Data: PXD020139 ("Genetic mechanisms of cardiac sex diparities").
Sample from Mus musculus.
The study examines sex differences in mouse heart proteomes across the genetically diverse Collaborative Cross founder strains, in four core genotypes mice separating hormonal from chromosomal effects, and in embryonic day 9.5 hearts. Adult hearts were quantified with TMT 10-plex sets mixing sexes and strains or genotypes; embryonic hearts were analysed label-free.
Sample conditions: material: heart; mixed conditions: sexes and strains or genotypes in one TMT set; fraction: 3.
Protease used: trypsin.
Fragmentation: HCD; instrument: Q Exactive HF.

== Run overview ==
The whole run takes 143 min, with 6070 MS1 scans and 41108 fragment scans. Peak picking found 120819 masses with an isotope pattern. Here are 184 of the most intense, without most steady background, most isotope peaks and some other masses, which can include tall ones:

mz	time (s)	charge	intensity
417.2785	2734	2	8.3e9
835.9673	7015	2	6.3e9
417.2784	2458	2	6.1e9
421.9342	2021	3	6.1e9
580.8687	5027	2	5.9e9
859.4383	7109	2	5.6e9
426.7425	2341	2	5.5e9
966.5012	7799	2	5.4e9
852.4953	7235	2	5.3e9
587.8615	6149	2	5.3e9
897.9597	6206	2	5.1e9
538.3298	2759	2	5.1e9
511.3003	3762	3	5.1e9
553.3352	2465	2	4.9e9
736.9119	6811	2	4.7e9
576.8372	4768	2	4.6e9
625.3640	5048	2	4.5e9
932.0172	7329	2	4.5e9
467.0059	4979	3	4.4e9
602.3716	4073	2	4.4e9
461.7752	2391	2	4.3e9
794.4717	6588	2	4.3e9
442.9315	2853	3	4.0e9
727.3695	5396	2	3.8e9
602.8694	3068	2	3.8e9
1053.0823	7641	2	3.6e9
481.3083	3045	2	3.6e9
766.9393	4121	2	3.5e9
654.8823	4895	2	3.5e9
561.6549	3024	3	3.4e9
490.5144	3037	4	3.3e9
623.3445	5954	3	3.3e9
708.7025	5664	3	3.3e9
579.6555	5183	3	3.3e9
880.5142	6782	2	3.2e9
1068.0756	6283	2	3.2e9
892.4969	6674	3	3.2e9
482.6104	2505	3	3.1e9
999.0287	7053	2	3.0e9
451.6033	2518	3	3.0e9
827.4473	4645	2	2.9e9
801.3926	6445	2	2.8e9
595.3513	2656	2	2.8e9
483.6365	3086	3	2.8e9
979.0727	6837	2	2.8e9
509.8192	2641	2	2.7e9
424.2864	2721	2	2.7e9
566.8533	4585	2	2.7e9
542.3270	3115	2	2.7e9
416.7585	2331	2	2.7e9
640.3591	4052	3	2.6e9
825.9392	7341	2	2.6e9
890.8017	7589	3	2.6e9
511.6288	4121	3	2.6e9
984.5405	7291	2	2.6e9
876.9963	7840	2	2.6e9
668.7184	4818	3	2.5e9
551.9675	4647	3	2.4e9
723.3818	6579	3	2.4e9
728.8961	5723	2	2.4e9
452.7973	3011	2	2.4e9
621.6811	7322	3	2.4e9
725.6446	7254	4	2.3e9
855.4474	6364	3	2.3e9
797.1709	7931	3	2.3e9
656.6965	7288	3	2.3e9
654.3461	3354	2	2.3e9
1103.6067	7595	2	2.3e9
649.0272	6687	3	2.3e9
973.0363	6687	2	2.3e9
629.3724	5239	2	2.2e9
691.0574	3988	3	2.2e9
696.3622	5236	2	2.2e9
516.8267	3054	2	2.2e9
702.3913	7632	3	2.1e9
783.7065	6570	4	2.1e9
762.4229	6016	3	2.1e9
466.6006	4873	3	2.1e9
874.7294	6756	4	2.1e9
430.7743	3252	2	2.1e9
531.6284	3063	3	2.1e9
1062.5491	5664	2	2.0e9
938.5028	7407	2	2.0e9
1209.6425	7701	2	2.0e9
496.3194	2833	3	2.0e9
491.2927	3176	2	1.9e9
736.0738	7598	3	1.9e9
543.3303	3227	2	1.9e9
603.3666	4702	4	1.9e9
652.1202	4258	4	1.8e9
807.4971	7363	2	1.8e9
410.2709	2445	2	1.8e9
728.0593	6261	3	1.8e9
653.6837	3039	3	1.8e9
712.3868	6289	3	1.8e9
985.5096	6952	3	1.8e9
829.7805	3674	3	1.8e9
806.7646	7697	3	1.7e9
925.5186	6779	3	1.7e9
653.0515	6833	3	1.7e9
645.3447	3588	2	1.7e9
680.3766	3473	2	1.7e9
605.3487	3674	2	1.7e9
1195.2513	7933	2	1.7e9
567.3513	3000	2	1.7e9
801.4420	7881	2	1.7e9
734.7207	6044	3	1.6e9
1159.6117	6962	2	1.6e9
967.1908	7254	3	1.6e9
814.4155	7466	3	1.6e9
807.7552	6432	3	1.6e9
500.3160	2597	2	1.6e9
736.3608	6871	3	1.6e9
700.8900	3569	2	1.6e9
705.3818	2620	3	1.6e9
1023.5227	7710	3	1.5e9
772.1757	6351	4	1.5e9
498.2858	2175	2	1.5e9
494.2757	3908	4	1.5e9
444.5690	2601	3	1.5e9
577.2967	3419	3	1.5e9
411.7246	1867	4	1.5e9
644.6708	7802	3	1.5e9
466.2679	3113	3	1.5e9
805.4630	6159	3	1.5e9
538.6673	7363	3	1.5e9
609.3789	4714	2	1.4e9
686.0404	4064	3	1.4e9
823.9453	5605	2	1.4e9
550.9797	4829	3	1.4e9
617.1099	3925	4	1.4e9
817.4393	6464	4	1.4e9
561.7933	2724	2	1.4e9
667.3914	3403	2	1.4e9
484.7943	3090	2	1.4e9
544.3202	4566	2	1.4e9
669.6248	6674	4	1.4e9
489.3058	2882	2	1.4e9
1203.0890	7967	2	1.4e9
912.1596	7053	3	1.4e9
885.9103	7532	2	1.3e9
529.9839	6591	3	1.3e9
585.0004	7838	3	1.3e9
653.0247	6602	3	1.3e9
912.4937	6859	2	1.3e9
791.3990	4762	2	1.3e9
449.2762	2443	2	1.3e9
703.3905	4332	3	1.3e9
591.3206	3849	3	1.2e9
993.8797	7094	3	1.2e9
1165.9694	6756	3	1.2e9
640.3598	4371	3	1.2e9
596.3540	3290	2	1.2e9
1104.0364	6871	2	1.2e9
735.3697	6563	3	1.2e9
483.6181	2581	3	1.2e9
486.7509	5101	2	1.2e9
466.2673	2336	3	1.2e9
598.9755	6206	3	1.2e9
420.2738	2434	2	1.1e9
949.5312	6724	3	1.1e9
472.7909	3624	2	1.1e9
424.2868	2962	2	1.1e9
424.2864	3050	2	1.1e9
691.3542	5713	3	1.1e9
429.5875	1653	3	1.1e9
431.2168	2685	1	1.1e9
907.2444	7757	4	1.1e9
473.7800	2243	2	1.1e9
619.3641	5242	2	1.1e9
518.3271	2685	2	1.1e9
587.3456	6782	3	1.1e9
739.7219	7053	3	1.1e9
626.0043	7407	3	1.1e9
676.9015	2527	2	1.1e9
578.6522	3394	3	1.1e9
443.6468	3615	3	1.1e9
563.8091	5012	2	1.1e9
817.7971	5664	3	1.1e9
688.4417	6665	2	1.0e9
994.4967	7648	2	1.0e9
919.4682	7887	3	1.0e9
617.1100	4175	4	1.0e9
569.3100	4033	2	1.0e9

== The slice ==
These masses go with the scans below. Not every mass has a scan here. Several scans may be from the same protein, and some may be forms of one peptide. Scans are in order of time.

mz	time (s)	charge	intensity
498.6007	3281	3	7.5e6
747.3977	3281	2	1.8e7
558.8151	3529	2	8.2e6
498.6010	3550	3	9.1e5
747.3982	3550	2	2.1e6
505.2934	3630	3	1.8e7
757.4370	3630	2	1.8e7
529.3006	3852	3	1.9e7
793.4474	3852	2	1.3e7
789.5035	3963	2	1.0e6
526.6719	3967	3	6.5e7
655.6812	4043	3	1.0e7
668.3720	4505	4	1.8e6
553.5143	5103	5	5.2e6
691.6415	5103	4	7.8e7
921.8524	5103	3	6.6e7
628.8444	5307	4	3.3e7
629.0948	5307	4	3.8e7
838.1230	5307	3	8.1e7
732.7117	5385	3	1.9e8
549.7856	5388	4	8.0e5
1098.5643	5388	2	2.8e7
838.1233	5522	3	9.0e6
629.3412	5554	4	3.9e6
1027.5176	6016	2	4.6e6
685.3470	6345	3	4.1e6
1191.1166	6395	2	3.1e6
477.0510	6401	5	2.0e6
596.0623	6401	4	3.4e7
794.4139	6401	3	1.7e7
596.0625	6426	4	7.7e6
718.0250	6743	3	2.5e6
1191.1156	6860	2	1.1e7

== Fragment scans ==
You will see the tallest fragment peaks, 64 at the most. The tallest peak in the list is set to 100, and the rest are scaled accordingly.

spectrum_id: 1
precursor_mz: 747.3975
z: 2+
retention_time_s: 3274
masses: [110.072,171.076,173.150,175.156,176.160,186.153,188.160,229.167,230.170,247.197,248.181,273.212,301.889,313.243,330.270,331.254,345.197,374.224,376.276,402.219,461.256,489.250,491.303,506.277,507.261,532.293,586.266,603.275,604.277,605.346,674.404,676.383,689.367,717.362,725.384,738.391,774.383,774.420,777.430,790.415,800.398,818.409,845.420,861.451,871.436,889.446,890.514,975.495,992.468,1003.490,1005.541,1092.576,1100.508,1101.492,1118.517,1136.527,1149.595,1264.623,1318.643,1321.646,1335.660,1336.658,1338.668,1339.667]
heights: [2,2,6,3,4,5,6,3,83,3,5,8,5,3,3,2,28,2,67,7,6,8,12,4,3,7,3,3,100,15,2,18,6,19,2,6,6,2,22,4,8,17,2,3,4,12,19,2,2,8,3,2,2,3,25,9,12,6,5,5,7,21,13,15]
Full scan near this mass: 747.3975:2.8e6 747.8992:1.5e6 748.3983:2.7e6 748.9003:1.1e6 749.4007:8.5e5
Annotated peaks: 376.276 = y_1; 491.303 = y_2; 605.346 = y_3; 676.383 = y_4; 777.430 = y_5; 890.514 = y_6; 1005.541 = y_7; 1092.576 = y_8; 1149.595 = y_9; 345.197 = b_1; 402.219 = b_2; 489.250 = b_3; 604.277 = b_4; 717.362 = b_5; 818.409 = b_6; 889.446 = b_7; 1003.490 = b_8; 1118.517 = b_9; 586.266 = b_4-H2O; 800.398 = b_6-H2O; 871.436 = b_7-H2O; 1100.508 = b_9-H2O; 1101.492 = b_9-NH3; 374.224 = a_2; 461.256 = a_3; 689.367 = a_5; 790.415 = a_6; 861.451 = a_7; 975.495 = a_8; 738.391 = prec-H2O^2+; 230.170 = intact tag
Peptide call: [+229.1629]-DGSDITANDK[+229.1629]
Reliability: 99%
Runners-up: none found

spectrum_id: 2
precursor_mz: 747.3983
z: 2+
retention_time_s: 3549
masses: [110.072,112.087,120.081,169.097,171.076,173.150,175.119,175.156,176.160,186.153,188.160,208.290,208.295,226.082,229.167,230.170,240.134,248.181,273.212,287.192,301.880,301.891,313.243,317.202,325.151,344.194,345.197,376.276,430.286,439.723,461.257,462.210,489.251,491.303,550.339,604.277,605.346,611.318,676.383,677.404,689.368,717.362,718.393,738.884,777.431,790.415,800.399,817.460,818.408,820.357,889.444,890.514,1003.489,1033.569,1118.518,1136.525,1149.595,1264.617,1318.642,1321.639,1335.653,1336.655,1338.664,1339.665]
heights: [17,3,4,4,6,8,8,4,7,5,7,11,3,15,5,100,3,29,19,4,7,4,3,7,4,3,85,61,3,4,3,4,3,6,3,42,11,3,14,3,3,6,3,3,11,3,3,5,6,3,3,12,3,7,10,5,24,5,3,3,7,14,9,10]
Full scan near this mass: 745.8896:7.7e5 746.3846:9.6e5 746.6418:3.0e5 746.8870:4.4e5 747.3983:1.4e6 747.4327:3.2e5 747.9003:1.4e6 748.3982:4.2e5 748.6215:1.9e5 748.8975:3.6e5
Same precursor as scan 1, but 5 min later. Shared peaks include scan 1's b_9, y_1, y_2, y_3, y_4, y_5, y_6 and y_9.
Annotated peaks: 376.276 = y_1; 491.303 = y_2; 605.346 = y_3; 676.383 = y_4; 777.431 = y_5; 890.514 = y_6; 1149.595 = y_9; 345.197 = b_1; 489.251 = b_3; 604.277 = b_4; 717.362 = b_5; 818.408 = b_6; 889.444 = b_7; 1003.489 = b_8; 1118.518 = b_9; 800.399 = b_6-H2O; 317.202 = a_1; 461.257 = a_3; 689.368 = a_5; 790.415 = a_6; 738.884 = prec-NH3^2+; 230.170 = intact tag
Peptide call: [+229.1629]-DGSDITANDK[+229.1629]
Reliability: 99%
Runners-up: none found

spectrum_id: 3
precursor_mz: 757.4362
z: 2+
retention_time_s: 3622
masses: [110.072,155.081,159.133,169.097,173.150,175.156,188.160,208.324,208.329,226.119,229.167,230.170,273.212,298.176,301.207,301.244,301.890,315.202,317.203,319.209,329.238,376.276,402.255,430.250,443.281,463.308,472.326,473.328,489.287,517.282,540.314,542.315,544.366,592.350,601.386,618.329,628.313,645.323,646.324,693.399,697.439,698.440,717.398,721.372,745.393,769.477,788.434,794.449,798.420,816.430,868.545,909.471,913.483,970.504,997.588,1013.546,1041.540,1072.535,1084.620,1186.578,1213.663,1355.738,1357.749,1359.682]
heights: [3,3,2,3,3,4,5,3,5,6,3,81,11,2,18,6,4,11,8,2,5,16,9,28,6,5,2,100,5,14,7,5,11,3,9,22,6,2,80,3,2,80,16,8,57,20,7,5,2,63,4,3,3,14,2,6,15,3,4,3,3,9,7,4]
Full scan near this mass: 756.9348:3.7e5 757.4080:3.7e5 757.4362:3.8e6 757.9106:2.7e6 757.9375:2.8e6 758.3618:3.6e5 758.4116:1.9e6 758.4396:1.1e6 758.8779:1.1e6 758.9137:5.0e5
Annotated peaks: 376.276 = y_1; 473.328 = y_2; 544.366 = y_3; 601.386 = y_4; 698.440 = y_5; 769.477 = y_6; 868.545 = y_7; 997.588 = y_8; 1084.620 = y_9; 1213.663 = y_10; 301.207 = b_1; 430.250 = b_2; 517.282 = b_3; 646.324 = b_4; 745.393 = b_5; 816.430 = b_6; 913.483 = b_7; 970.504 = b_8; 1041.540 = b_9; 628.313 = b_4-H2O; 798.420 = b_6-H2O; 273.212 = a_1; 402.255 = a_2; 489.287 = a_3; 618.329 = a_4; 717.398 = a_5; 788.434 = a_6; 1013.546 = a_9; 155.081 = int PG; 169.097 = int AP; 226.119 = int APG; 230.170 = intact tag
Peptide call: [+229.1629]-AESEVAPGAPK[+229.1629]
Reliability: 99%
Runners-up: none found

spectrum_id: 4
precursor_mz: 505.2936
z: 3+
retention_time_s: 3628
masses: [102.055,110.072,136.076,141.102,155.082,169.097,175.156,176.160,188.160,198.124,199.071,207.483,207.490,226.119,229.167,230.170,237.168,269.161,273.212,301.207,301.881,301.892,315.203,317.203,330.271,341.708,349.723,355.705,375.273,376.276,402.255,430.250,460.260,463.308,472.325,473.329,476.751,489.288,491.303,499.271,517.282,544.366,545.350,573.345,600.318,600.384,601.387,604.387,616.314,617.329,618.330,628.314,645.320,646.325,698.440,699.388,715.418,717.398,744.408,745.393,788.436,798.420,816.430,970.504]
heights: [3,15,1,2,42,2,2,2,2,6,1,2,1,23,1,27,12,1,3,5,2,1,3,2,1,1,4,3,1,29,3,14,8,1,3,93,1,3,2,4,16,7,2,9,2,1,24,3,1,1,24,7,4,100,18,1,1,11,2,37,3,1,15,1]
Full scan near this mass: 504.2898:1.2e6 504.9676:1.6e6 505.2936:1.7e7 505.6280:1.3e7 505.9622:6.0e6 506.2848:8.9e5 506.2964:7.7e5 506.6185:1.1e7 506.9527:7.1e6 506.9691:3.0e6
Same neutral mass as scan 3, in a different charge state and at about the same time. Recurring here: that scan's b_5, b_6, b_8, y_1, y_2, y_3, y_4 and y_5.
Annotated peaks: 376.276 = y_1; 473.329 = y_2; 237.168 = y_2^2+; 544.366 = y_3; 601.387 = y_4; 698.440 = y_5; 349.723 = y_5^2+; 301.207 = b_1; 430.250 = b_2; 517.282 = b_3; 646.325 = b_4; 745.393 = b_5; 816.430 = b_6; 970.504 = b_8; 499.271 = b_3-H2O; 628.314 = b_4-H2O; 798.420 = b_6-H2O; 273.212 = a_1; 402.255 = a_2; 489.288 = a_3; 618.330 = a_4; 717.398 = a_5; 788.436 = a_6; 141.102 = int AP-CO; 155.082 = int PG; 169.097 = int AP; 226.119 = int APG; 102.055 = imm E; 230.170 = intact tag
Peptide call: [+229.1629]-AESEVAPGAPK[+229.1629]
Reliability: 99%
Runners-up: none found

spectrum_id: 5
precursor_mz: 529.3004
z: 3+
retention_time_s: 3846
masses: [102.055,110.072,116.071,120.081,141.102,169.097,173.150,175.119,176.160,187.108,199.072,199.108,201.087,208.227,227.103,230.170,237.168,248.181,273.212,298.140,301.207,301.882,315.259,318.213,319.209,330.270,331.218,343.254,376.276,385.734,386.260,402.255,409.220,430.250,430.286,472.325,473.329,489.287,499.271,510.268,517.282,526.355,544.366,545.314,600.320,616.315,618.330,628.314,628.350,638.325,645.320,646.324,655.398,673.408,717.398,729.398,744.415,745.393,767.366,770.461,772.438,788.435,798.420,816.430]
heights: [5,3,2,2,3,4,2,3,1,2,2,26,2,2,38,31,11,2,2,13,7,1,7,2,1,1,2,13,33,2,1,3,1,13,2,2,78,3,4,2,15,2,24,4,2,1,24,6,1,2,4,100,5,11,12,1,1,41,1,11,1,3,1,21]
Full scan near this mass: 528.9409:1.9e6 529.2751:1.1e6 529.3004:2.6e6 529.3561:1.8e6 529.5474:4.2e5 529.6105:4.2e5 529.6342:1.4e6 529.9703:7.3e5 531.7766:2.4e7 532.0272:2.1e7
Annotated peaks: 376.276 = y_1; 473.329 = y_2; 237.168 = y_2^2+; 544.366 = y_3; 673.408 = y_4; 770.461 = y_5; 385.734 = y_5^2+; 301.207 = b_1; 430.250 = b_2; 517.282 = b_3; 646.324 = b_4; 745.393 = b_5; 816.430 = b_6; 526.355 = y_3-H2O; 655.398 = y_4-H2O; 499.271 = b_3-H2O; 628.314 = b_4-H2O; 798.420 = b_6-H2O; 273.212 = a_1; 402.255 = a_2; 489.287 = a_3; 618.330 = a_4; 717.398 = a_5; 788.435 = a_6; 141.102 = int AP-CO; 169.097 = int AP; 199.108 = int PE-CO; 201.087 = int EA; 227.103 = int PE; 298.140 = int APE; 102.055 = imm E; 230.170 = intact tag
Peptide call: [+229.1629]-AESEVAPEAPK[+229.1629]
Reliability: 99%
Runners-up: none found
Probable second peptide in the scan: [+229.1629]-TVDTTAEQTSFR/3 at m/z 528.94, with 175.119 = y_1; 409.220 = y_3; 430.286 = b_2; 510.268 = y_4; 545.314 = b_3; 638.325 = y_5; 767.366 = y_6

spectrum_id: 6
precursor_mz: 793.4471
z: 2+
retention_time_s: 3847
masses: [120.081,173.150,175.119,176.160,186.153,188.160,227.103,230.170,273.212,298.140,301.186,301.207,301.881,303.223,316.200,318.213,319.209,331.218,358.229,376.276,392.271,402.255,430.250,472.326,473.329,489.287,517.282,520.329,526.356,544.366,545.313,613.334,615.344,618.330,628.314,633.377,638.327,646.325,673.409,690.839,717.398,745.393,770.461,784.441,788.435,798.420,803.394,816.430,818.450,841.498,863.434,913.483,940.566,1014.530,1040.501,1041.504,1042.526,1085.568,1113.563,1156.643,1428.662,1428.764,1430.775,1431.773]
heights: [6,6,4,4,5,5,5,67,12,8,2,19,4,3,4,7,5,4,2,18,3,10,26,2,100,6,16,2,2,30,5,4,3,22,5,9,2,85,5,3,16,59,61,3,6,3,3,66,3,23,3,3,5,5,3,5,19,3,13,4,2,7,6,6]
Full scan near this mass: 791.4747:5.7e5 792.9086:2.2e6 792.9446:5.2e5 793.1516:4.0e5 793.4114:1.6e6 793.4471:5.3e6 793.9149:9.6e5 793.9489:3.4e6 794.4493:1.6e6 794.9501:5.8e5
Same neutral mass as scan 5, in a different charge state and at about the same time. Recurring here: that scan's b_4, b_5, b_6, y_1, y_2, y_3, y_4 and y_5.
Annotated peaks: 376.276 = y_1; 473.329 = y_2; 544.366 = y_3; 673.409 = y_4; 770.461 = y_5; 841.498 = y_6; 940.566 = y_7; 1156.643 = y_9; 301.207 = b_1; 430.250 = b_2; 517.282 = b_3; 646.325 = b_4; 745.393 = b_5; 816.430 = b_6; 913.483 = b_7; 1042.526 = b_8; 1113.563 = b_9; 526.356 = y_3-H2O; 628.314 = b_4-H2O; 798.420 = b_6-H2O; 273.212 = a_1; 402.255 = a_2; 489.287 = a_3; 618.330 = a_4; 717.398 = a_5; 788.435 = a_6; 1014.530 = a_8; 1085.568 = a_9; 784.441 = prec-H2O^2+; 227.103 = int PE; 298.140 = int APE; 230.170 = intact tag
Peptide call: [+229.1629]-AESEVAPEAPK[+229.1629]
Reliability: 99%
Runners-up: none found
Probable second peptide in the scan: [+229.1629]-TVDTTAEQTSFR/2 at m/z 792.91, with 175.119 = y_1; 545.313 = b_3; 638.327 = y_5; 818.450 = b_6; 1040.501 = y_9

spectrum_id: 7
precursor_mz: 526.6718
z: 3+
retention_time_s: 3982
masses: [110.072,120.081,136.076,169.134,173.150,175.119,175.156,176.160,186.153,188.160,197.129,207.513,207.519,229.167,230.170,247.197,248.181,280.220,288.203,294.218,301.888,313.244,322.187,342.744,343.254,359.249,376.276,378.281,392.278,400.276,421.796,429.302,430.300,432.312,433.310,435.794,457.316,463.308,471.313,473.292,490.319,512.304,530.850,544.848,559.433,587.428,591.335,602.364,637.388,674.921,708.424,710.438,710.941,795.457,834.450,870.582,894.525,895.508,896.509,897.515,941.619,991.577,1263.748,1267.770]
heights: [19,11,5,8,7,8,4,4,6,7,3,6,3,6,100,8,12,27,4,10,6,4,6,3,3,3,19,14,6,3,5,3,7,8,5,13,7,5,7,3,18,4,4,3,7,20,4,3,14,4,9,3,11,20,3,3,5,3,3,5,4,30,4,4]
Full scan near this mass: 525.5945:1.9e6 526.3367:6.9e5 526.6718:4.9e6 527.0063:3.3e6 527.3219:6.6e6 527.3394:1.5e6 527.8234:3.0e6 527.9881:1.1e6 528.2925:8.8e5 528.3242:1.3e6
Annotated peaks: 376.276 = y_1; 490.319 = y_2; 637.388 = y_3; 708.424 = y_4; 795.457 = y_5; 894.525 = y_6; 991.577 = y_7; 587.428 = b_1; 294.218 = b_1^2+; 342.744 = b_2^2+; 392.278 = b_3^2+; 870.582 = b_4; 435.794 = b_4^2+; 941.619 = b_5; 471.313 = b_5^2+; 544.848 = b_6^2+; 359.249 = y_1-NH3; 473.292 = y_2-NH3; 559.433 = a_1; 120.081 = imm F; 230.170 = intact tag
Peptide call: [+229.1629]-K[+229.1629]PVSAFNK[+229.1629]
Reliability: 99%
Runners-up: none found

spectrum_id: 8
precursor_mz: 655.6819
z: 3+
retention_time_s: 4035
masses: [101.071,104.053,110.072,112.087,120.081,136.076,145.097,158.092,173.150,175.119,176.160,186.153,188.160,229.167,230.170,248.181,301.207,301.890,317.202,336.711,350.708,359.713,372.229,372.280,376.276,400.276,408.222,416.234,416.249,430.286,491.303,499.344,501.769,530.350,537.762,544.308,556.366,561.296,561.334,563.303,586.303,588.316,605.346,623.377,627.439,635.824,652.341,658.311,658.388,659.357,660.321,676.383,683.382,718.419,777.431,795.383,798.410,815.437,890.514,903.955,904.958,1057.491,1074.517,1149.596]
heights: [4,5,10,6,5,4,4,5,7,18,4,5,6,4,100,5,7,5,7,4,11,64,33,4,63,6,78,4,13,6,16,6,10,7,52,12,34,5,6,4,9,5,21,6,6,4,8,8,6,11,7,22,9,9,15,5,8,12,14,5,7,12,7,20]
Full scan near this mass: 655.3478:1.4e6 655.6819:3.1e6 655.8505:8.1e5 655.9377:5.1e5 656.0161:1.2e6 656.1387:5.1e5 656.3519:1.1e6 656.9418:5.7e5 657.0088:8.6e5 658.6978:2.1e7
Annotated peaks: 376.276 = y_1; 491.303 = y_2; 605.346 = y_3; 676.383 = y_4; 777.431 = y_5; 890.514 = y_6; 1149.596 = y_9; 416.249 = b_1; 544.308 = b_2; 350.708 = b_3^2+; 815.437 = b_4; 408.222 = b_4^2+; 1074.517 = b_7; 537.762 = b_7^2+; 588.316 = y_3-NH3; 659.357 = y_4-NH3; 683.382 = b_3-NH3; 798.410 = b_4-NH3; 1057.491 = b_7-NH3; 635.824 = b_9-H2O^2+; 101.071 = imm Q; 112.087 = imm R-NH3; 230.170 = intact tag
Peptide call: [+229.1629]-WQRDGSDITANDK[+229.1629] at M+1
Reliability: 99%
Runners-up: none found

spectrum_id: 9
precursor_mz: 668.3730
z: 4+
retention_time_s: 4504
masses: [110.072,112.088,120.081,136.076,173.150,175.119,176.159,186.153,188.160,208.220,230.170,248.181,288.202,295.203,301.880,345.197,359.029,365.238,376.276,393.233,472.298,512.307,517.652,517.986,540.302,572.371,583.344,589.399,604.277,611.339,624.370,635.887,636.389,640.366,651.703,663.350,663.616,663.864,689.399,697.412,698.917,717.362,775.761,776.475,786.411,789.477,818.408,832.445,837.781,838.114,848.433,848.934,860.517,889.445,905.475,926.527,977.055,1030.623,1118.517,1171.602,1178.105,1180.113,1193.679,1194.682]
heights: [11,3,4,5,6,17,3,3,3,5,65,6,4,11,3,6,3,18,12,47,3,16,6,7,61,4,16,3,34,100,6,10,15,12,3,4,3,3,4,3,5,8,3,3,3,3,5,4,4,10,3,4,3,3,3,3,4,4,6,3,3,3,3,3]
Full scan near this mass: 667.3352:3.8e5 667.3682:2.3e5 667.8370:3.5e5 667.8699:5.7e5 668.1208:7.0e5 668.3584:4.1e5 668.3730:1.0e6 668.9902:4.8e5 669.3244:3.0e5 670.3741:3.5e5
Annotated peaks: 175.119 = y_1; 589.399 = y_3; 295.203 = y_3^2+; 789.477 = y_5; 860.517 = y_6; 1030.623 = y_8; 1193.679 = y_9; 517.652 = y_10^3+; 345.197 = b_1; 604.277 = b_4; 717.362 = b_5; 818.408 = b_6; 889.445 = b_7; 1118.517 = b_9; 848.433 = b_12^2+; 572.371 = y_3-NH3; 663.616 = prec-NH3^4+; 112.088 = imm R-NH3; 136.076 = imm Y; 230.170 = intact tag; 517.986 = y_10^3+ iso1; 663.864 = prec-NH3^4+ iso1; 848.934 = b_12^2+ iso1; 1194.682 = y_9 iso1
Peptide call: [+229.1629]-DGSDITANDK[+229.1629]YGLAAEGK[+229.1629]R at M+2
Reliability: 99%
Runners-up: none found

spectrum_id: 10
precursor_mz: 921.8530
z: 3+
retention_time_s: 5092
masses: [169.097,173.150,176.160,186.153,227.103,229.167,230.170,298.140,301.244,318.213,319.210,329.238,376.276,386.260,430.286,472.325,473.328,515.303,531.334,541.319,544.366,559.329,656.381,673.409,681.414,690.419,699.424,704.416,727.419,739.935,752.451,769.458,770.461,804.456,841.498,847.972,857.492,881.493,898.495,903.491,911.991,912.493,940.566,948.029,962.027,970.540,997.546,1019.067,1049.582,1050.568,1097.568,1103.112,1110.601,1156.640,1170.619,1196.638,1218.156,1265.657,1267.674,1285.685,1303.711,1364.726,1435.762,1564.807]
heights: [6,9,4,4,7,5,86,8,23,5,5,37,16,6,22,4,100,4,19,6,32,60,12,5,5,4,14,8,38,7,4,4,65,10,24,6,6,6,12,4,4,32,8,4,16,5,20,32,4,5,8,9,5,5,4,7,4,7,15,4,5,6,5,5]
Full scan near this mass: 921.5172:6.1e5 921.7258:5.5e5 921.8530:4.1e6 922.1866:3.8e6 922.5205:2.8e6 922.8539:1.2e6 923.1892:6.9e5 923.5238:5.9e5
Against scan 6, the neutral mass is about 1177.66 Da heavier. The peaks in common include that scan's y_1, y_2, y_3, y_4, y_5, y_6, y_7 and y_9.
Annotated peaks: 376.276 = y_1; 473.328 = y_2; 544.366 = y_3; 673.409 = y_4; 770.461 = y_5; 841.498 = y_6; 940.566 = y_7; 1156.640 = y_9; 1285.685 = y_10; 857.492 = y_12^2+; 970.540 = y_14^2+; 1019.067 = y_15^2+; 1103.112 = y_17^2+; 1218.156 = y_19^2+; 329.238 = b_1; 430.286 = b_2; 559.329 = b_3; 656.381 = b_4; 727.419 = b_5; 1050.568 = b_8; 704.416 = b_9^2+; 739.935 = b_10^2+; 804.456 = b_11^2+; 847.972 = b_12^2+; 912.493 = b_13^2+; 962.027 = b_14^2+; 997.546 = b_15^2+; 1110.601 = b_17^2+; 752.451 = y_5-H2O; 1267.674 = y_10-H2O; 541.319 = b_3-H2O; 903.491 = b_13-H2O^2+; 301.244 = a_1; 531.334 = a_3; 699.424 = a_5; 169.097 = int PA; 227.103 = int EP; 298.140 = int EPA; 681.414 = int PPEK[+229.1629]; 881.493 = int PPEK[+229.1629]AE; 230.170 = intact tag
Peptide call: [+229.1629]-VTEPAPPEK[+229.1629]AESEVAPEAPK[+229.1629]
Reliability: 99%
Runners-up: none found

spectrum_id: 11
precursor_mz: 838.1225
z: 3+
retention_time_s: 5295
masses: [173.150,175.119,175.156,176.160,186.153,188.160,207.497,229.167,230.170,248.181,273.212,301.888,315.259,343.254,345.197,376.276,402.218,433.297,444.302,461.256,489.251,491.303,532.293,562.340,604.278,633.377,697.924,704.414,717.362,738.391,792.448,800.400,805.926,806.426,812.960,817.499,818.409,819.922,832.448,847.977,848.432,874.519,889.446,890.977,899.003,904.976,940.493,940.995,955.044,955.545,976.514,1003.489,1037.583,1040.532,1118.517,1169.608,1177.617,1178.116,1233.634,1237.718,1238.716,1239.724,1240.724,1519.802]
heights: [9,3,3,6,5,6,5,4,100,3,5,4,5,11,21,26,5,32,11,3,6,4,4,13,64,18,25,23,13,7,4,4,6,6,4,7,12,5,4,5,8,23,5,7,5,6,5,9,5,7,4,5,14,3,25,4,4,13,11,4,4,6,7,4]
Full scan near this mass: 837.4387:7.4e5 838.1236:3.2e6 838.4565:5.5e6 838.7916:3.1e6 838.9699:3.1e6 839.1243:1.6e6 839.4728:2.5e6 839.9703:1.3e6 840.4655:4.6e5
Relative to scan 2, this peptide measures about 1018.56 Da heavier. Shared peaks include scan 2's b_3, b_4, b_5, b_6, b_7, b_8, b_9 and y_1.
Annotated peaks: 376.276 = y_1; 433.297 = y_2; 562.340 = y_3; 633.377 = y_4; 704.414 = y_5; 817.499 = y_6; 874.519 = y_7; 1037.583 = y_8; 697.924 = y_9^2+; 847.977 = y_12^2+; 955.044 = y_14^2+; 345.197 = b_1; 402.218 = b_2; 489.251 = b_3; 604.278 = b_4; 717.362 = b_5; 818.409 = b_6; 889.446 = b_7; 1003.489 = b_8; 1118.517 = b_9; 738.391 = b_10^2+; 819.922 = b_11^2+; 848.432 = b_12^2+; 904.976 = b_13^2+; 940.493 = b_14^2+; 1040.532 = b_16^2+; 800.400 = b_6-H2O; 461.256 = a_3; 832.448 = prec-NH3^3+; 230.170 = intact tag; 940.995 = b_14^2+ iso1; 955.545 = y_14^2+ iso1
Peptide call: [+229.1629]-DGSDITANDK[+229.1629]YGLAAEGK[+229.1629]
Reliability: 99%
Runners-up: none found

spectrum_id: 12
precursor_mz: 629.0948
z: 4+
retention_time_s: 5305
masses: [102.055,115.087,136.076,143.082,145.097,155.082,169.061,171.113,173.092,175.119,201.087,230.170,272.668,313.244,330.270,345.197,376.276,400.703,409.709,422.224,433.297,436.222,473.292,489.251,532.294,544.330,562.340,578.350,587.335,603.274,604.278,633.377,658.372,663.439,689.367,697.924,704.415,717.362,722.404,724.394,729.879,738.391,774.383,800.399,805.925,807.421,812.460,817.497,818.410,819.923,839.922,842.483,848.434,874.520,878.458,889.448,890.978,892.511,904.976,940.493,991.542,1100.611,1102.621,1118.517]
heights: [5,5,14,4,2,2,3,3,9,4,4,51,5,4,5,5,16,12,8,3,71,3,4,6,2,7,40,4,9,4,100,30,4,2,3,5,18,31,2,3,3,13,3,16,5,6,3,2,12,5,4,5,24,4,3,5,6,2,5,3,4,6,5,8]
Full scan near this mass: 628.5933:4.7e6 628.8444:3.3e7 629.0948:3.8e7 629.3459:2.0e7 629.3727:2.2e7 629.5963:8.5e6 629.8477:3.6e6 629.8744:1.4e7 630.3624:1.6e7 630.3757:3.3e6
Annotated peaks: 376.276 = y_1; 433.297 = y_2; 562.340 = y_3; 633.377 = y_4; 704.415 = y_5; 817.497 = y_6; 874.520 = y_7; 697.924 = y_9^2+; 812.460 = y_11^2+; 345.197 = b_1; 489.251 = b_3; 604.278 = b_4; 717.362 = b_5; 818.410 = b_6; 889.448 = b_7; 1118.517 = b_9; 738.391 = b_10^2+; 819.923 = b_11^2+; 848.434 = b_12^2+; 904.976 = b_13^2+; 940.493 = b_14^2+; 544.330 = y_3-H2O; 272.668 = y_3-H2O^2+; 800.399 = b_6-H2O; 729.879 = b_10-NH3^2+; 839.922 = b_12-NH3^2+; 689.367 = a_5; 115.087 = int AA-CO; 143.082 = int AA; 145.097 = int TA-CO; 155.082 = int TA-H2O; 171.113 = int GL; 173.092 = int TA; 201.087 = int AE; 473.292 = int DK[+229.1629]; 578.350 = int K[+229.1629]YG; 587.335 = int NDK[+229.1629]; 658.372 = int ANDK[+229.1629]; 102.055 = imm E; 136.076 = imm Y; 230.170 = intact tag
Peptide call: [+229.1629]-DGSDITANDK[+229.1629]YGLAAEGK[+229.1629] at M+1
Reliability: 99%
Runners-up: none found

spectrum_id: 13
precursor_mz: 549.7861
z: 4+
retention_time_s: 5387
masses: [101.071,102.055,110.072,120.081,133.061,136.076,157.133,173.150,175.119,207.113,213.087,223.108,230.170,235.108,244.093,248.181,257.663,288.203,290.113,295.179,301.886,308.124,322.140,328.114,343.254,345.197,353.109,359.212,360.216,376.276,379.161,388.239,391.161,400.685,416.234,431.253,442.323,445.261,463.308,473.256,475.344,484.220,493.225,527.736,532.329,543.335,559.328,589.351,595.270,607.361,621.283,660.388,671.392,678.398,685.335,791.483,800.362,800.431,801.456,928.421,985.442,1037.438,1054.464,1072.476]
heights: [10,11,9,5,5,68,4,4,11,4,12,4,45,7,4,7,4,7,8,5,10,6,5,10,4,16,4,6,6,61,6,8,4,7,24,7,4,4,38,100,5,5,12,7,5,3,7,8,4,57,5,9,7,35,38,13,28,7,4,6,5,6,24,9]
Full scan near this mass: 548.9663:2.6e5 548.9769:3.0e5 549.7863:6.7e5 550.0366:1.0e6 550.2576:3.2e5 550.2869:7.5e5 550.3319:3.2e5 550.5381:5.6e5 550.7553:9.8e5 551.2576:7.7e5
Annotated peaks: 376.276 = y_1; 463.308 = y_2; 607.361 = y_4; 678.398 = y_5; 791.483 = y_6; 345.197 = b_1; 416.234 = b_2; 473.256 = b_3; 685.335 = b_5; 800.362 = b_6; 928.421 = b_7; 985.442 = b_8; 1072.476 = b_9; 532.329 = y_3-H2O; 589.351 = y_4-H2O; 295.179 = y_4-H2O^2+; 660.388 = y_5-H2O; 1054.464 = b_9-H2O; 388.239 = a_2; 445.261 = a_3; 207.113 = int YA-CO; 213.087 = int PD; 235.108 = int YA; 244.093 = int DQ; 290.113 = int GSY-H2O; 308.124 = int GSY; 322.140 = int SYA; 328.114 = int PDD; 379.161 = int GSYA; 101.071 = imm Q; 136.076 = imm Y; 230.170 = intact tag
Peptide call: [+229.1629]-DAGPDDQGSYAVIAGSSK[+229.1629]
Reliability: 99%
Runners-up: none found

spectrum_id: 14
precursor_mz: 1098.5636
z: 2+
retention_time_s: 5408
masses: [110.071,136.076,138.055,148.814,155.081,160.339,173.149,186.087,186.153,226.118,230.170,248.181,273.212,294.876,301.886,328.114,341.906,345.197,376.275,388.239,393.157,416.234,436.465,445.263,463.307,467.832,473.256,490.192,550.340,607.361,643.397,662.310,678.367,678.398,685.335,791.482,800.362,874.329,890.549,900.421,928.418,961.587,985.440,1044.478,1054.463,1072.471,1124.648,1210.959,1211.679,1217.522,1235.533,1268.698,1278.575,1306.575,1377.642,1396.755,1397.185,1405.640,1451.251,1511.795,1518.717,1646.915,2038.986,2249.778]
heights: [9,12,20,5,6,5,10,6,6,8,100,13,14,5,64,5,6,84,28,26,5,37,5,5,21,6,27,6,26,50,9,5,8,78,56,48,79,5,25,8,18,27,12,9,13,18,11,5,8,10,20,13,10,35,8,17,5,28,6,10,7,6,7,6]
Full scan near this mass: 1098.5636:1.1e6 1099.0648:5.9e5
Same neutral mass as scan 13, in a different charge state and at about the same time. The peaks in common include that scan's b_7, b_8, b_9, y_1, y_2, y_4, y_5 and y_6.
Annotated peaks: 376.275 = y_1; 463.307 = y_2; 550.340 = y_3; 607.361 = y_4; 678.398 = y_5; 791.482 = y_6; 890.549 = y_7; 961.587 = y_8; 1124.648 = y_9; 1211.679 = y_10; 1268.698 = y_11; 1396.755 = y_12; 1511.795 = y_13; 345.197 = b_1; 416.234 = b_2; 473.256 = b_3; 685.335 = b_5; 800.362 = b_6; 928.418 = b_7; 985.440 = b_8; 1072.471 = b_9; 1235.533 = b_10; 1306.575 = b_11; 1405.640 = b_12; 1518.717 = b_13; 1054.463 = b_9-H2O; 1217.522 = b_10-H2O; 388.239 = a_2; 445.263 = a_3; 900.421 = a_7; 1044.478 = a_9; 1278.575 = a_11; 1377.642 = a_12; 155.081 = int GP; 186.087 = int QG; 226.118 = int AGP; 328.114 = int PDD; 136.076 = imm Y; 230.170 = intact tag
Peptide call: [+229.1629]-DAGPDDQGSYAVIAGSSK[+229.1629]
Reliability: 99%
Runners-up: none found

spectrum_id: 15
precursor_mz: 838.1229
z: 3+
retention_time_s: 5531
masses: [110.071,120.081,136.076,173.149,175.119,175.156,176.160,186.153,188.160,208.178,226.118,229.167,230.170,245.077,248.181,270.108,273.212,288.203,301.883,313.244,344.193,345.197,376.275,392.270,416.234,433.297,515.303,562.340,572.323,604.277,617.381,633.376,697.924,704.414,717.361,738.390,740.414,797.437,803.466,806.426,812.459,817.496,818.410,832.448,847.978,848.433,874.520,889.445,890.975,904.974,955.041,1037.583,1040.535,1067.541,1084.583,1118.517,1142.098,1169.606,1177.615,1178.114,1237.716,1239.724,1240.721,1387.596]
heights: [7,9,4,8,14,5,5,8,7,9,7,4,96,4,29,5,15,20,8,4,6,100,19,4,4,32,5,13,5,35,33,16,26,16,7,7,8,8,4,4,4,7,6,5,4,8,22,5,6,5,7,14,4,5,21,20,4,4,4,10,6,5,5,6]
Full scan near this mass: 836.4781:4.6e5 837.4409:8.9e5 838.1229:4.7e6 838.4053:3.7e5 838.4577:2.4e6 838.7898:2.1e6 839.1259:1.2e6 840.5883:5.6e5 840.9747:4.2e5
Same precursor as scan 11, but 4 min later. The peaks in common include scan 11's y_4, y_5, y_6, y_7, y_8, y_9^2+, y_12^2+ and y_14^2+.
Annotated peaks: 376.275 = y_1; 433.297 = y_2; 562.340 = y_3; 633.376 = y_4; 704.414 = y_5; 817.496 = y_6; 874.520 = y_7; 1037.583 = y_8; 697.924 = y_9^2+; 812.459 = y_11^2+; 847.978 = y_12^2+; 955.041 = y_14^2+; 1084.583 = y_17^2+; 345.197 = b_1; 604.277 = b_4; 717.361 = b_5; 818.410 = b_6; 889.445 = b_7; 1118.517 = b_9; 738.390 = b_10^2+; 848.433 = b_12^2+; 904.974 = b_13^2+; 1040.535 = b_16^2+; 344.193 = y_5-NH3^2+; 832.448 = prec-NH3^3+; 136.076 = imm Y; 230.170 = intact tag
Peptide call: [+229.1629]-DGSDITANDK[+229.1629]YGLAAEGK[+229.1629]
Reliability: 99%
Runners-up: none found

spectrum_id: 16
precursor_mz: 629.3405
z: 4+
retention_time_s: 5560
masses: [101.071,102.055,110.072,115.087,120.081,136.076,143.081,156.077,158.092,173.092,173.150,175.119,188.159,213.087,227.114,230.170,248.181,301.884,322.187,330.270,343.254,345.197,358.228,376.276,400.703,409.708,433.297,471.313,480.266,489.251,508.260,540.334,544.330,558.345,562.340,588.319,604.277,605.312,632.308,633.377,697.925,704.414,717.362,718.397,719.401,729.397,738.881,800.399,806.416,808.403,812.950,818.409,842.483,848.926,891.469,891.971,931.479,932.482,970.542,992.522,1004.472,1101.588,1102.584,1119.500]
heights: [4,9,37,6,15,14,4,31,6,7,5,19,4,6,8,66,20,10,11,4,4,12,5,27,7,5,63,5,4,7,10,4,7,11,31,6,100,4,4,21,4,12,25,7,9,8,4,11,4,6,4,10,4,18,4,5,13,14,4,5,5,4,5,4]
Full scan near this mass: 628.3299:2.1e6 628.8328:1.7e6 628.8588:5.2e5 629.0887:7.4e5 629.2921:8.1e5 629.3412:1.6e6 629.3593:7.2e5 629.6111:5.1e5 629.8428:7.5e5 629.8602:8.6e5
Annotated peaks: 376.276 = y_1; 433.297 = y_2; 562.340 = y_3; 633.377 = y_4; 704.414 = y_5; 697.925 = y_9^2+; 812.950 = y_11^2+; 345.197 = b_1; 489.251 = b_3; 604.277 = b_4; 717.362 = b_5; 818.409 = b_6; 1004.472 = b_8; 1119.500 = b_9; 738.881 = b_10^2+; 848.926 = b_12^2+; 544.330 = y_3-H2O; 800.399 = b_6-H2O; 115.087 = int AA-CO; 143.081 = int AA; 173.092 = int TA; 588.319 = int N[+0.9840]DK[+229.1629]; 102.055 = imm E; 136.076 = imm Y; 230.170 = intact tag
Peptide call: [+229.1629]-DGSDITAN[+0.9840]DK[+229.1629]YGLAAEGK[+229.1629] at M+1
Reliability: 90%
Runners-up: none found

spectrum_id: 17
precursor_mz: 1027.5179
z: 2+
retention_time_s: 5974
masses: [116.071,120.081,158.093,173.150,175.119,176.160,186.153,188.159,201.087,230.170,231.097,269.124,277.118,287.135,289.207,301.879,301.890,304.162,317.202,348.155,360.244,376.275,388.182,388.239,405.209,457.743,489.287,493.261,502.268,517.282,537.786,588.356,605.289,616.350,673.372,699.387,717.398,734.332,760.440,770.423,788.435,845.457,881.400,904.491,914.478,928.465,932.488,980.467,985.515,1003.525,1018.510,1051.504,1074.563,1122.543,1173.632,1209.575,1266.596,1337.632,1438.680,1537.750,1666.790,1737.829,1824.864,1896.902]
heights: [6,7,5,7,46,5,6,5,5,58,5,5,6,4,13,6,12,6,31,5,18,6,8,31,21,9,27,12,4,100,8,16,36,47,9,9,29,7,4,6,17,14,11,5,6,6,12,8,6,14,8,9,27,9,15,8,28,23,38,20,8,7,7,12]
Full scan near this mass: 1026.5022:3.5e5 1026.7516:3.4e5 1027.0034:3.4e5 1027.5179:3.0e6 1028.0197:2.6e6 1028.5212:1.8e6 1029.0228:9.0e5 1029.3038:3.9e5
Annotated peaks: 175.119 = y_1; 304.162 = y_2; 405.209 = y_3; 605.289 = y_5; 734.332 = y_6; 881.400 = y_7; 980.467 = y_8; 1051.504 = y_9; 1122.543 = y_10; 1209.575 = y_11; 1266.596 = y_12; 1337.632 = y_13; 1438.680 = y_14; 1537.750 = y_15; 1666.790 = y_16; 1737.829 = y_17; 317.202 = b_1; 388.239 = b_2; 517.282 = b_3; 616.350 = b_4; 717.398 = b_5; 788.435 = b_6; 845.457 = b_7; 932.488 = b_8; 1003.525 = b_9; 1074.563 = b_10; 1173.632 = b_11; 158.093 = y_1-NH3; 287.135 = y_2-NH3; 388.182 = y_3-NH3; 699.387 = b_5-H2O; 770.423 = b_6-H2O; 914.478 = b_8-H2O; 985.515 = b_9-H2O; 289.207 = a_1; 360.244 = a_2; 489.287 = a_3; 588.356 = a_4; 760.440 = a_6; 904.491 = a_8; 1018.510 = prec-H2O^2+; 201.087 = int AE; 231.097 = int ET; 277.118 = int FE; 348.155 = int FEA; 120.081 = imm F; 230.170 = intact tag
Peptide call: [+229.1629]-SAEVTAGSAAVFEAETER
Reliability: 99%
Runners-up: none found

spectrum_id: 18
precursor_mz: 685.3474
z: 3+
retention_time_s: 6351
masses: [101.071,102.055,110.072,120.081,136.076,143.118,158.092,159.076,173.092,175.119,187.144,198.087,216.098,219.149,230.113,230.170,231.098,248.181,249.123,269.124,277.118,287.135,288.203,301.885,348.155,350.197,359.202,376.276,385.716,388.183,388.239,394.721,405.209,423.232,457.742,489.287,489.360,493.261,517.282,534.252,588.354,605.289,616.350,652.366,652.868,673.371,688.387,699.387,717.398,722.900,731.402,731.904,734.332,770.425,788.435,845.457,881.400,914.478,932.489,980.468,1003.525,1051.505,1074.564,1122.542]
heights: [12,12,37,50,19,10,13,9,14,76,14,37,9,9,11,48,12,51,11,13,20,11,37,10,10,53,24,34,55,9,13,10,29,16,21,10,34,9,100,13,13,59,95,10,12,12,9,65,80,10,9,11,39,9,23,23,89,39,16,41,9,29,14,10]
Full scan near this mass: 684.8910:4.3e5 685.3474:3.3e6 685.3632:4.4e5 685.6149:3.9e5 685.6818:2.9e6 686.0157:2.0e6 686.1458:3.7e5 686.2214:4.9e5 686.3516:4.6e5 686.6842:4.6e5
The same neutral mass as scan 17, at another charge, but 6 min later. Recurring here: that scan's y_1, y_3, y_5, y_6, y_7, y_8, y_9 and y_10.
Annotated peaks: 175.119 = y_1; 405.209 = y_3; 534.252 = y_4; 605.289 = y_5; 734.332 = y_6; 881.400 = y_7; 980.468 = y_8; 1051.505 = y_9; 1122.542 = y_10; 388.239 = b_2; 517.282 = b_3; 616.350 = b_4; 717.398 = b_5; 788.435 = b_6; 845.457 = b_7; 932.489 = b_8; 1003.525 = b_9; 1074.564 = b_10; 158.092 = y_1-NH3; 287.135 = y_2-NH3; 388.183 = y_3-NH3; 699.387 = b_5-H2O; 770.425 = b_6-H2O; 914.478 = b_8-H2O; 489.287 = a_3; 588.354 = a_4; 159.076 = int SA; 173.092 = int TA; 198.087 = int AGS-H2O; 216.098 = int AGS; 230.113 = int TAG; 231.098 = int ET; 249.123 = int FE-CO; 277.118 = int FE; 348.155 = int FEA; 102.055 = imm E; 120.081 = imm F; 230.170 = intact tag
Peptide call: [+229.1629]-SAEVTAGSAAVFEAETER
Reliability: 99%
Runners-up: none found

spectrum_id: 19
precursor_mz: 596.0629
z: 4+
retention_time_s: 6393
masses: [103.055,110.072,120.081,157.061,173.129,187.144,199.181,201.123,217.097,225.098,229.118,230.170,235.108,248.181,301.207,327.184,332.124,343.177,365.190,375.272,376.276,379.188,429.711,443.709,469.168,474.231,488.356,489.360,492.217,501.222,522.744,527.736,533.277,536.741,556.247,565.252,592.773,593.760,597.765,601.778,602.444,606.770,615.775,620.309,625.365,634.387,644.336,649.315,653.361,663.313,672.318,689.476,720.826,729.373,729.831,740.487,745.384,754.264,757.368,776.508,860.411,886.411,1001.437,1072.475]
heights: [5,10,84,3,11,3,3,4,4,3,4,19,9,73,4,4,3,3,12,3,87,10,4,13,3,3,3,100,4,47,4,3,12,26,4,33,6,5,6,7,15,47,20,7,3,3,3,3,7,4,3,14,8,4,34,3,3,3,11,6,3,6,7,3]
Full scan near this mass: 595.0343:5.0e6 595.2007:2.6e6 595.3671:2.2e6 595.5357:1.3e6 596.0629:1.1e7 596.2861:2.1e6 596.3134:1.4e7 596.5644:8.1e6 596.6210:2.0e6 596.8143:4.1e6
Annotated peaks: 376.276 = y_1; 489.360 = y_2; 602.444 = y_3; 689.476 = y_4; 776.508 = y_5; 533.277 = b_3; 620.309 = b_4; 757.368 = b_5; 379.188 = b_5^2+; 886.411 = b_6; 443.709 = b_6^2+; 1001.437 = b_7; 501.222 = b_7^2+; 1072.475 = b_8; 536.741 = b_8^2+; 565.252 = b_9^2+; 615.775 = b_10^2+; 672.318 = b_11^2+; 729.831 = b_12^2+; 492.217 = b_7-H2O^2+; 527.736 = b_8-H2O^2+; 556.247 = b_9-H2O^2+; 606.770 = b_10-H2O^2+; 663.313 = b_11-H2O^2+; 720.826 = b_12-H2O^2+; 729.373 = a_5; 173.129 = int SL-CO; 201.123 = int SL; 217.097 = int FS-H2O; 225.098 = int SH; 229.118 = int LD; 235.108 = int FS; 469.168 = int DSHE; 110.072 = imm H; 120.081 = imm F; 230.170 = intact tag
Peptide call: [+229.1629]-TSDSHEDAGTLDFSSLLK[+229.1629]
Reliability: 99%
Runners-up: none found

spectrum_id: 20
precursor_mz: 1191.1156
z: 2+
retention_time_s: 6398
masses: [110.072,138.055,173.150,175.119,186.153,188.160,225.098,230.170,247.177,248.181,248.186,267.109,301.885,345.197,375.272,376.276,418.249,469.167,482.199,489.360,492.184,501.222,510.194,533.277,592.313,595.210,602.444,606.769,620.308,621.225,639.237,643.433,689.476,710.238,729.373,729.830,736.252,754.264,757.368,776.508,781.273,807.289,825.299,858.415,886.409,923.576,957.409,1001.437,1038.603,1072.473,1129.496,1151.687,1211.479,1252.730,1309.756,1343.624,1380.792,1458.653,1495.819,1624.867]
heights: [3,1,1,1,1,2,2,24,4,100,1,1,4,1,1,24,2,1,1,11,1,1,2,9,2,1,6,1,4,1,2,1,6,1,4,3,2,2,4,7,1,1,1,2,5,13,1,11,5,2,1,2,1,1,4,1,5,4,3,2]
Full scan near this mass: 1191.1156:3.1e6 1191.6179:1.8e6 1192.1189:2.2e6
The same neutral mass as scan 19, in a different charge state and at about the same time. Shared peaks include scan 19's b_7, b_8, b_12^2+, y_1, y_2, y_3, y_4 and y_5.
Annotated peaks: 376.276 = y_1; 489.360 = y_2; 602.444 = y_3; 689.476 = y_4; 776.508 = y_5; 923.576 = y_6; 1038.603 = y_7; 1151.687 = y_8; 1252.730 = y_9; 1309.756 = y_10; 1380.792 = y_11; 1495.819 = y_12; 1624.867 = y_13; 418.249 = b_2; 533.277 = b_3; 620.308 = b_4; 757.368 = b_5; 886.409 = b_6; 1001.437 = b_7; 1072.473 = b_8; 1129.496 = b_9; 1343.624 = b_11; 1458.653 = b_12; 729.830 = b_12^2+; 606.769 = b_10-H2O^2+; 592.313 = a_4; 729.373 = a_5; 858.415 = a_6; 225.098 = int SH; 267.109 = int HE; 469.167 = int DSHE; 110.072 = imm H; 230.170 = intact tag
Peptide call: [+229.1629]-TSDSHEDAGTLDFSSLLK[+229.1629]
Reliability: 99%
Runners-up: none found

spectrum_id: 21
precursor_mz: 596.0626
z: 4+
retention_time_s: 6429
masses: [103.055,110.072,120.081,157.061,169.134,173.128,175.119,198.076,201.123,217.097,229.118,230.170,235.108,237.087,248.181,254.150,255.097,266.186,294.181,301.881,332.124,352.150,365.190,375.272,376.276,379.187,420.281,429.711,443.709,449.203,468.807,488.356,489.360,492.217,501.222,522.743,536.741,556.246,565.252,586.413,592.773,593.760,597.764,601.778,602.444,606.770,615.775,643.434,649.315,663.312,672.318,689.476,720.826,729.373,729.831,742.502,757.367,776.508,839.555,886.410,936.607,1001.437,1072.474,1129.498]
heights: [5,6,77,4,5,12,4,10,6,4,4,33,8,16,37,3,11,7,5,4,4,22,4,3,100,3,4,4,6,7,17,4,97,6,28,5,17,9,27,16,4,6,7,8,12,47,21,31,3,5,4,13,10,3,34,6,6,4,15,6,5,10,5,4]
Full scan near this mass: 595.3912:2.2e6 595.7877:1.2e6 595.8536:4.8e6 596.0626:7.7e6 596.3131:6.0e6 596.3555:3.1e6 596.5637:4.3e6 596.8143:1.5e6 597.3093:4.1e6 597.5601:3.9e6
Same precursor as scan 19. The peaks in common include scan 19's b_10^2+, b_11^2+, b_12^2+, y_1, y_2, y_3, y_4 and y_5.
Annotated peaks: 376.276 = y_1; 489.360 = y_2; 602.444 = y_3; 689.476 = y_4; 776.508 = y_5; 757.367 = b_5; 379.187 = b_5^2+; 886.410 = b_6; 443.709 = b_6^2+; 1001.437 = b_7; 501.222 = b_7^2+; 1072.474 = b_8; 536.741 = b_8^2+; 1129.498 = b_9; 565.252 = b_9^2+; 615.775 = b_10^2+; 672.318 = b_11^2+; 729.831 = b_12^2+; 492.217 = b_7-H2O^2+; 556.246 = b_9-H2O^2+; 606.770 = b_10-H2O^2+; 663.312 = b_11-H2O^2+; 720.826 = b_12-H2O^2+; 729.373 = a_5; 173.128 = int SL-CO; 201.123 = int SL; 217.097 = int FS-H2O; 229.118 = int LD; 235.108 = int FS; 110.072 = imm H; 120.081 = imm F; 230.170 = intact tag
Peptide call: [+229.1629]-TSDSHEDAGTLDFSSLLK[+229.1629]
Reliability: 99%
Runners-up: none found

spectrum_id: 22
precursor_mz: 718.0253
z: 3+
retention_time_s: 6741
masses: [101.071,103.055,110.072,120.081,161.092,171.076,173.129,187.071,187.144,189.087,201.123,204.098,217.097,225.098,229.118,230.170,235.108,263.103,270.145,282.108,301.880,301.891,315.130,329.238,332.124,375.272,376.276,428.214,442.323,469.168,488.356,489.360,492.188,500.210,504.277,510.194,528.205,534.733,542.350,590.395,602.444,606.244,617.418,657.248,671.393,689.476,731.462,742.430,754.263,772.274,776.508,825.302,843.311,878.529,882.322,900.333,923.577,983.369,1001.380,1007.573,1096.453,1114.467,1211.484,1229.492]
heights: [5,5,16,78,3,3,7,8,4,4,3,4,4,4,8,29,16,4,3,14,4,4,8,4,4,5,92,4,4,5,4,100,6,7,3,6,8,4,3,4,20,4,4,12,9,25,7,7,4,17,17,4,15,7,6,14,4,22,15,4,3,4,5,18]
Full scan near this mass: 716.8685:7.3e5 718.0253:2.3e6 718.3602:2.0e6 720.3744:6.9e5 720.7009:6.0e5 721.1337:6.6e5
Relative to scan 20, this peptide measures about 229.16 Da lighter. Shared peaks include scan 20's y_1, y_2, y_3, y_4, y_5 and y_6. Shifted by that mass: that scan's b_2 to 189.087, b_5 to 528.205, b_6 to 657.248, b_7 to 772.274, b_8 to 843.311.
Annotated peaks: 376.276 = y_1; 489.360 = y_2; 602.444 = y_3; 689.476 = y_4; 776.508 = y_5; 923.577 = y_6; 189.087 = b_2; 528.205 = b_5; 657.248 = b_6; 772.274 = b_7; 843.311 = b_8; 900.333 = b_9; 1001.380 = b_10; 1114.467 = b_11; 1229.492 = b_12; 171.076 = b_2-H2O; 510.194 = b_5-H2O; 754.263 = b_7-H2O; 825.302 = b_8-H2O; 882.322 = b_9-H2O; 983.369 = b_10-H2O; 492.188 = b_10-H2O^2+; 1096.453 = b_11-H2O; 1211.484 = b_12-H2O; 606.244 = b_12-H2O^2+; 161.092 = a_2; 500.210 = a_5; 173.129 = int SL-CO; 187.071 = int DA; 201.123 = int SL; 217.097 = int FS-H2O; 225.098 = int SH; 229.118 = int LD; 235.108 = int FS; 263.103 = int DF; 469.168 = int DSHE; 110.072 = imm H; 120.081 = imm F; 230.170 = intact tag
Peptide call: TSDSHEDAGTLDFSSLLK[+229.1629]
Reliability: 99%
Runners-up: none found

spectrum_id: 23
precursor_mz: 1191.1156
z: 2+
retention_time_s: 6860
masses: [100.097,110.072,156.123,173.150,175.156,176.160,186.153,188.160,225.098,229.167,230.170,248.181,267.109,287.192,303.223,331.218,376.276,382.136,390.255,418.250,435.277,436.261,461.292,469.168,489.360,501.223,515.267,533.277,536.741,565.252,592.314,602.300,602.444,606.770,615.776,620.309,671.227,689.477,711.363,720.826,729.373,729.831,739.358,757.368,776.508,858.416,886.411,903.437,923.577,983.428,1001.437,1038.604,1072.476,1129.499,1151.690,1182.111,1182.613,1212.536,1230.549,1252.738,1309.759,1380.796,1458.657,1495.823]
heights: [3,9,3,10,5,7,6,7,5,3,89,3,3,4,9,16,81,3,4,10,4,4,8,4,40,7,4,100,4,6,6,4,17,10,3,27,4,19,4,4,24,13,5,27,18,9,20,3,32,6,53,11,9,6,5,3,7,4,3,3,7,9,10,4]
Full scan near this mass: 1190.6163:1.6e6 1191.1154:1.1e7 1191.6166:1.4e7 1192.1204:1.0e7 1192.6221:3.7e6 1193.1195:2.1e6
The same precursor as scan 20, but 8 min later. The peaks in common include scan 20's y_5, y_6, y_7, y_8, y_9, y_10, y_11 and y_12.
Annotated peaks: 376.276 = y_1; 489.360 = y_2; 602.444 = y_3; 689.477 = y_4; 776.508 = y_5; 923.577 = y_6; 1038.604 = y_7; 1151.690 = y_8; 1252.738 = y_9; 1309.759 = y_10; 1380.796 = y_11; 1495.823 = y_12; 331.218 = b_1; 418.250 = b_2; 533.277 = b_3; 620.309 = b_4; 757.368 = b_5; 886.411 = b_6; 1001.437 = b_7; 1072.476 = b_8; 1129.499 = b_9; 565.252 = b_9^2+; 1230.549 = b_10; 615.776 = b_10^2+; 1458.657 = b_12; 729.831 = b_12^2+; 515.267 = b_3-H2O; 602.300 = b_4-H2O; 739.358 = b_5-H2O; 983.428 = b_7-H2O; 1212.536 = b_10-H2O; 606.770 = b_10-H2O^2+; 720.826 = b_12-H2O^2+; 303.223 = a_1; 390.255 = a_2; 592.314 = a_4; 729.373 = a_5; 858.416 = a_6; 1182.111 = prec-H2O^2+; 1182.613 = prec-NH3^2+; 225.098 = int SH; 267.109 = int HE; 382.136 = int HED; 469.168 = int DSHE; 110.072 = imm H; 230.170 = intact tag
Peptide call: [+229.1629]-TSDSHEDAGTLDFSSLLK[+229.1629]
Reliability: 99%
Runners-up: none found

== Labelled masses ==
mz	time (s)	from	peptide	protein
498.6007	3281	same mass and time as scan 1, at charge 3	[+229.1629]-DGSDITANDK[+229.1629]	Mybpc3
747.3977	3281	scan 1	[+229.1629]-DGSDITANDK[+229.1629]	Mybpc3
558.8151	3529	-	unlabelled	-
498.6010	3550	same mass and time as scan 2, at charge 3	[+229.1629]-DGSDITANDK[+229.1629]	Mybpc3
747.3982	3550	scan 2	[+229.1629]-DGSDITANDK[+229.1629]	Mybpc3
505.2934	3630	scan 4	[+229.1629]-AESEVAPGAPK[+229.1629]	a variant or close relative of Mybpc3
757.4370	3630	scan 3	[+229.1629]-AESEVAPGAPK[+229.1629]	a variant or close relative of Mybpc3
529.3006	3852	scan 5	[+229.1629]-AESEVAPEAPK[+229.1629]	a variant or close relative of Mybpc3
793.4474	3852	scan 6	[+229.1629]-AESEVAPEAPK[+229.1629]	a variant or close relative of Mybpc3
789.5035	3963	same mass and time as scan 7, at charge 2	[+229.1629]-K[+229.1629]PVSAFNK[+229.1629]	Mybpc3
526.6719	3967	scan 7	[+229.1629]-K[+229.1629]PVSAFNK[+229.1629]	Mybpc3
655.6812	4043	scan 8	[+229.1629]-WQRDGSDITANDK[+229.1629] at M+1	Mybpc3
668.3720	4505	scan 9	[+229.1629]-DGSDITANDK[+229.1629]YGLAAEGK[+229.1629]R at M+2	Mybpc3
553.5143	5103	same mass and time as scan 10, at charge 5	[+229.1629]-VTEPAPPEK[+229.1629]AESEVAPEAPK[+229.1629]	a variant or close relative of Mybpc3
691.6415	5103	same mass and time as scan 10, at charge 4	[+229.1629]-VTEPAPPEK[+229.1629]AESEVAPEAPK[+229.1629]	a variant or close relative of Mybpc3
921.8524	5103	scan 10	[+229.1629]-VTEPAPPEK[+229.1629]AESEVAPEAPK[+229.1629]	a variant or close relative of Mybpc3
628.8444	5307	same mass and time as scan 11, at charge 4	[+229.1629]-DGSDITANDK[+229.1629]YGLAAEGK[+229.1629]	Mybpc3
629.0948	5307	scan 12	[+229.1629]-DGSDITANDK[+229.1629]YGLAAEGK[+229.1629] at M+1	Mybpc3
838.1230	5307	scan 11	[+229.1629]-DGSDITANDK[+229.1629]YGLAAEGK[+229.1629]	Mybpc3
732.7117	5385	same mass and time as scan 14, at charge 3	[+229.1629]-DAGPDDQGSYAVIAGSSK[+229.1629]	a variant or close relative of Mybpc3
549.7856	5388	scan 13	[+229.1629]-DAGPDDQGSYAVIAGSSK[+229.1629]	a variant or close relative of Mybpc3
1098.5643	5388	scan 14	[+229.1629]-DAGPDDQGSYAVIAGSSK[+229.1629]	a variant or close relative of Mybpc3
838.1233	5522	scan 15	[+229.1629]-DGSDITANDK[+229.1629]YGLAAEGK[+229.1629]	Mybpc3
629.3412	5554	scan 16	[+229.1629]-DGSDITAN[+0.9840]DK[+229.1629]YGLAAEGK[+229.1629] at M+1	Mybpc3
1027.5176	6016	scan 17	[+229.1629]-SAEVTAGSAAVFEAETER	Mybpc3
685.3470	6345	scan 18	[+229.1629]-SAEVTAGSAAVFEAETER	Mybpc3
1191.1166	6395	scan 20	[+229.1629]-TSDSHEDAGTLDFSSLLK[+229.1629]	a variant or close relative of Mybpc3
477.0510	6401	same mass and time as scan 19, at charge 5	[+229.1629]-TSDSHEDAGTLDFSSLLK[+229.1629]	a variant or close relative of Mybpc3
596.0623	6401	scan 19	[+229.1629]-TSDSHEDAGTLDFSSLLK[+229.1629]	a variant or close relative of Mybpc3
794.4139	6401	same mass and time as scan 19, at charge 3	[+229.1629]-TSDSHEDAGTLDFSSLLK[+229.1629]	a variant or close relative of Mybpc3
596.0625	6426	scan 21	[+229.1629]-TSDSHEDAGTLDFSSLLK[+229.1629]	a variant or close relative of Mybpc3
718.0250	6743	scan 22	TSDSHEDAGTLDFSSLLK[+229.1629]	a variant or close relative of Mybpc3
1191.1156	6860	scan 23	[+229.1629]-TSDSHEDAGTLDFSSLLK[+229.1629]	a variant or close relative of Mybpc3

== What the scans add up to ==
- Scans 1, 2, 3, 4, 5, 6, 7, 8, 9, 10, 11, 12, 13, 14, 15, 16, 17, 18, 19, 20, 21, 22 and 23: 11 peptides of Myosin-binding protein C, cardiac-type (Mybpc3, O70468) or of its close relatives.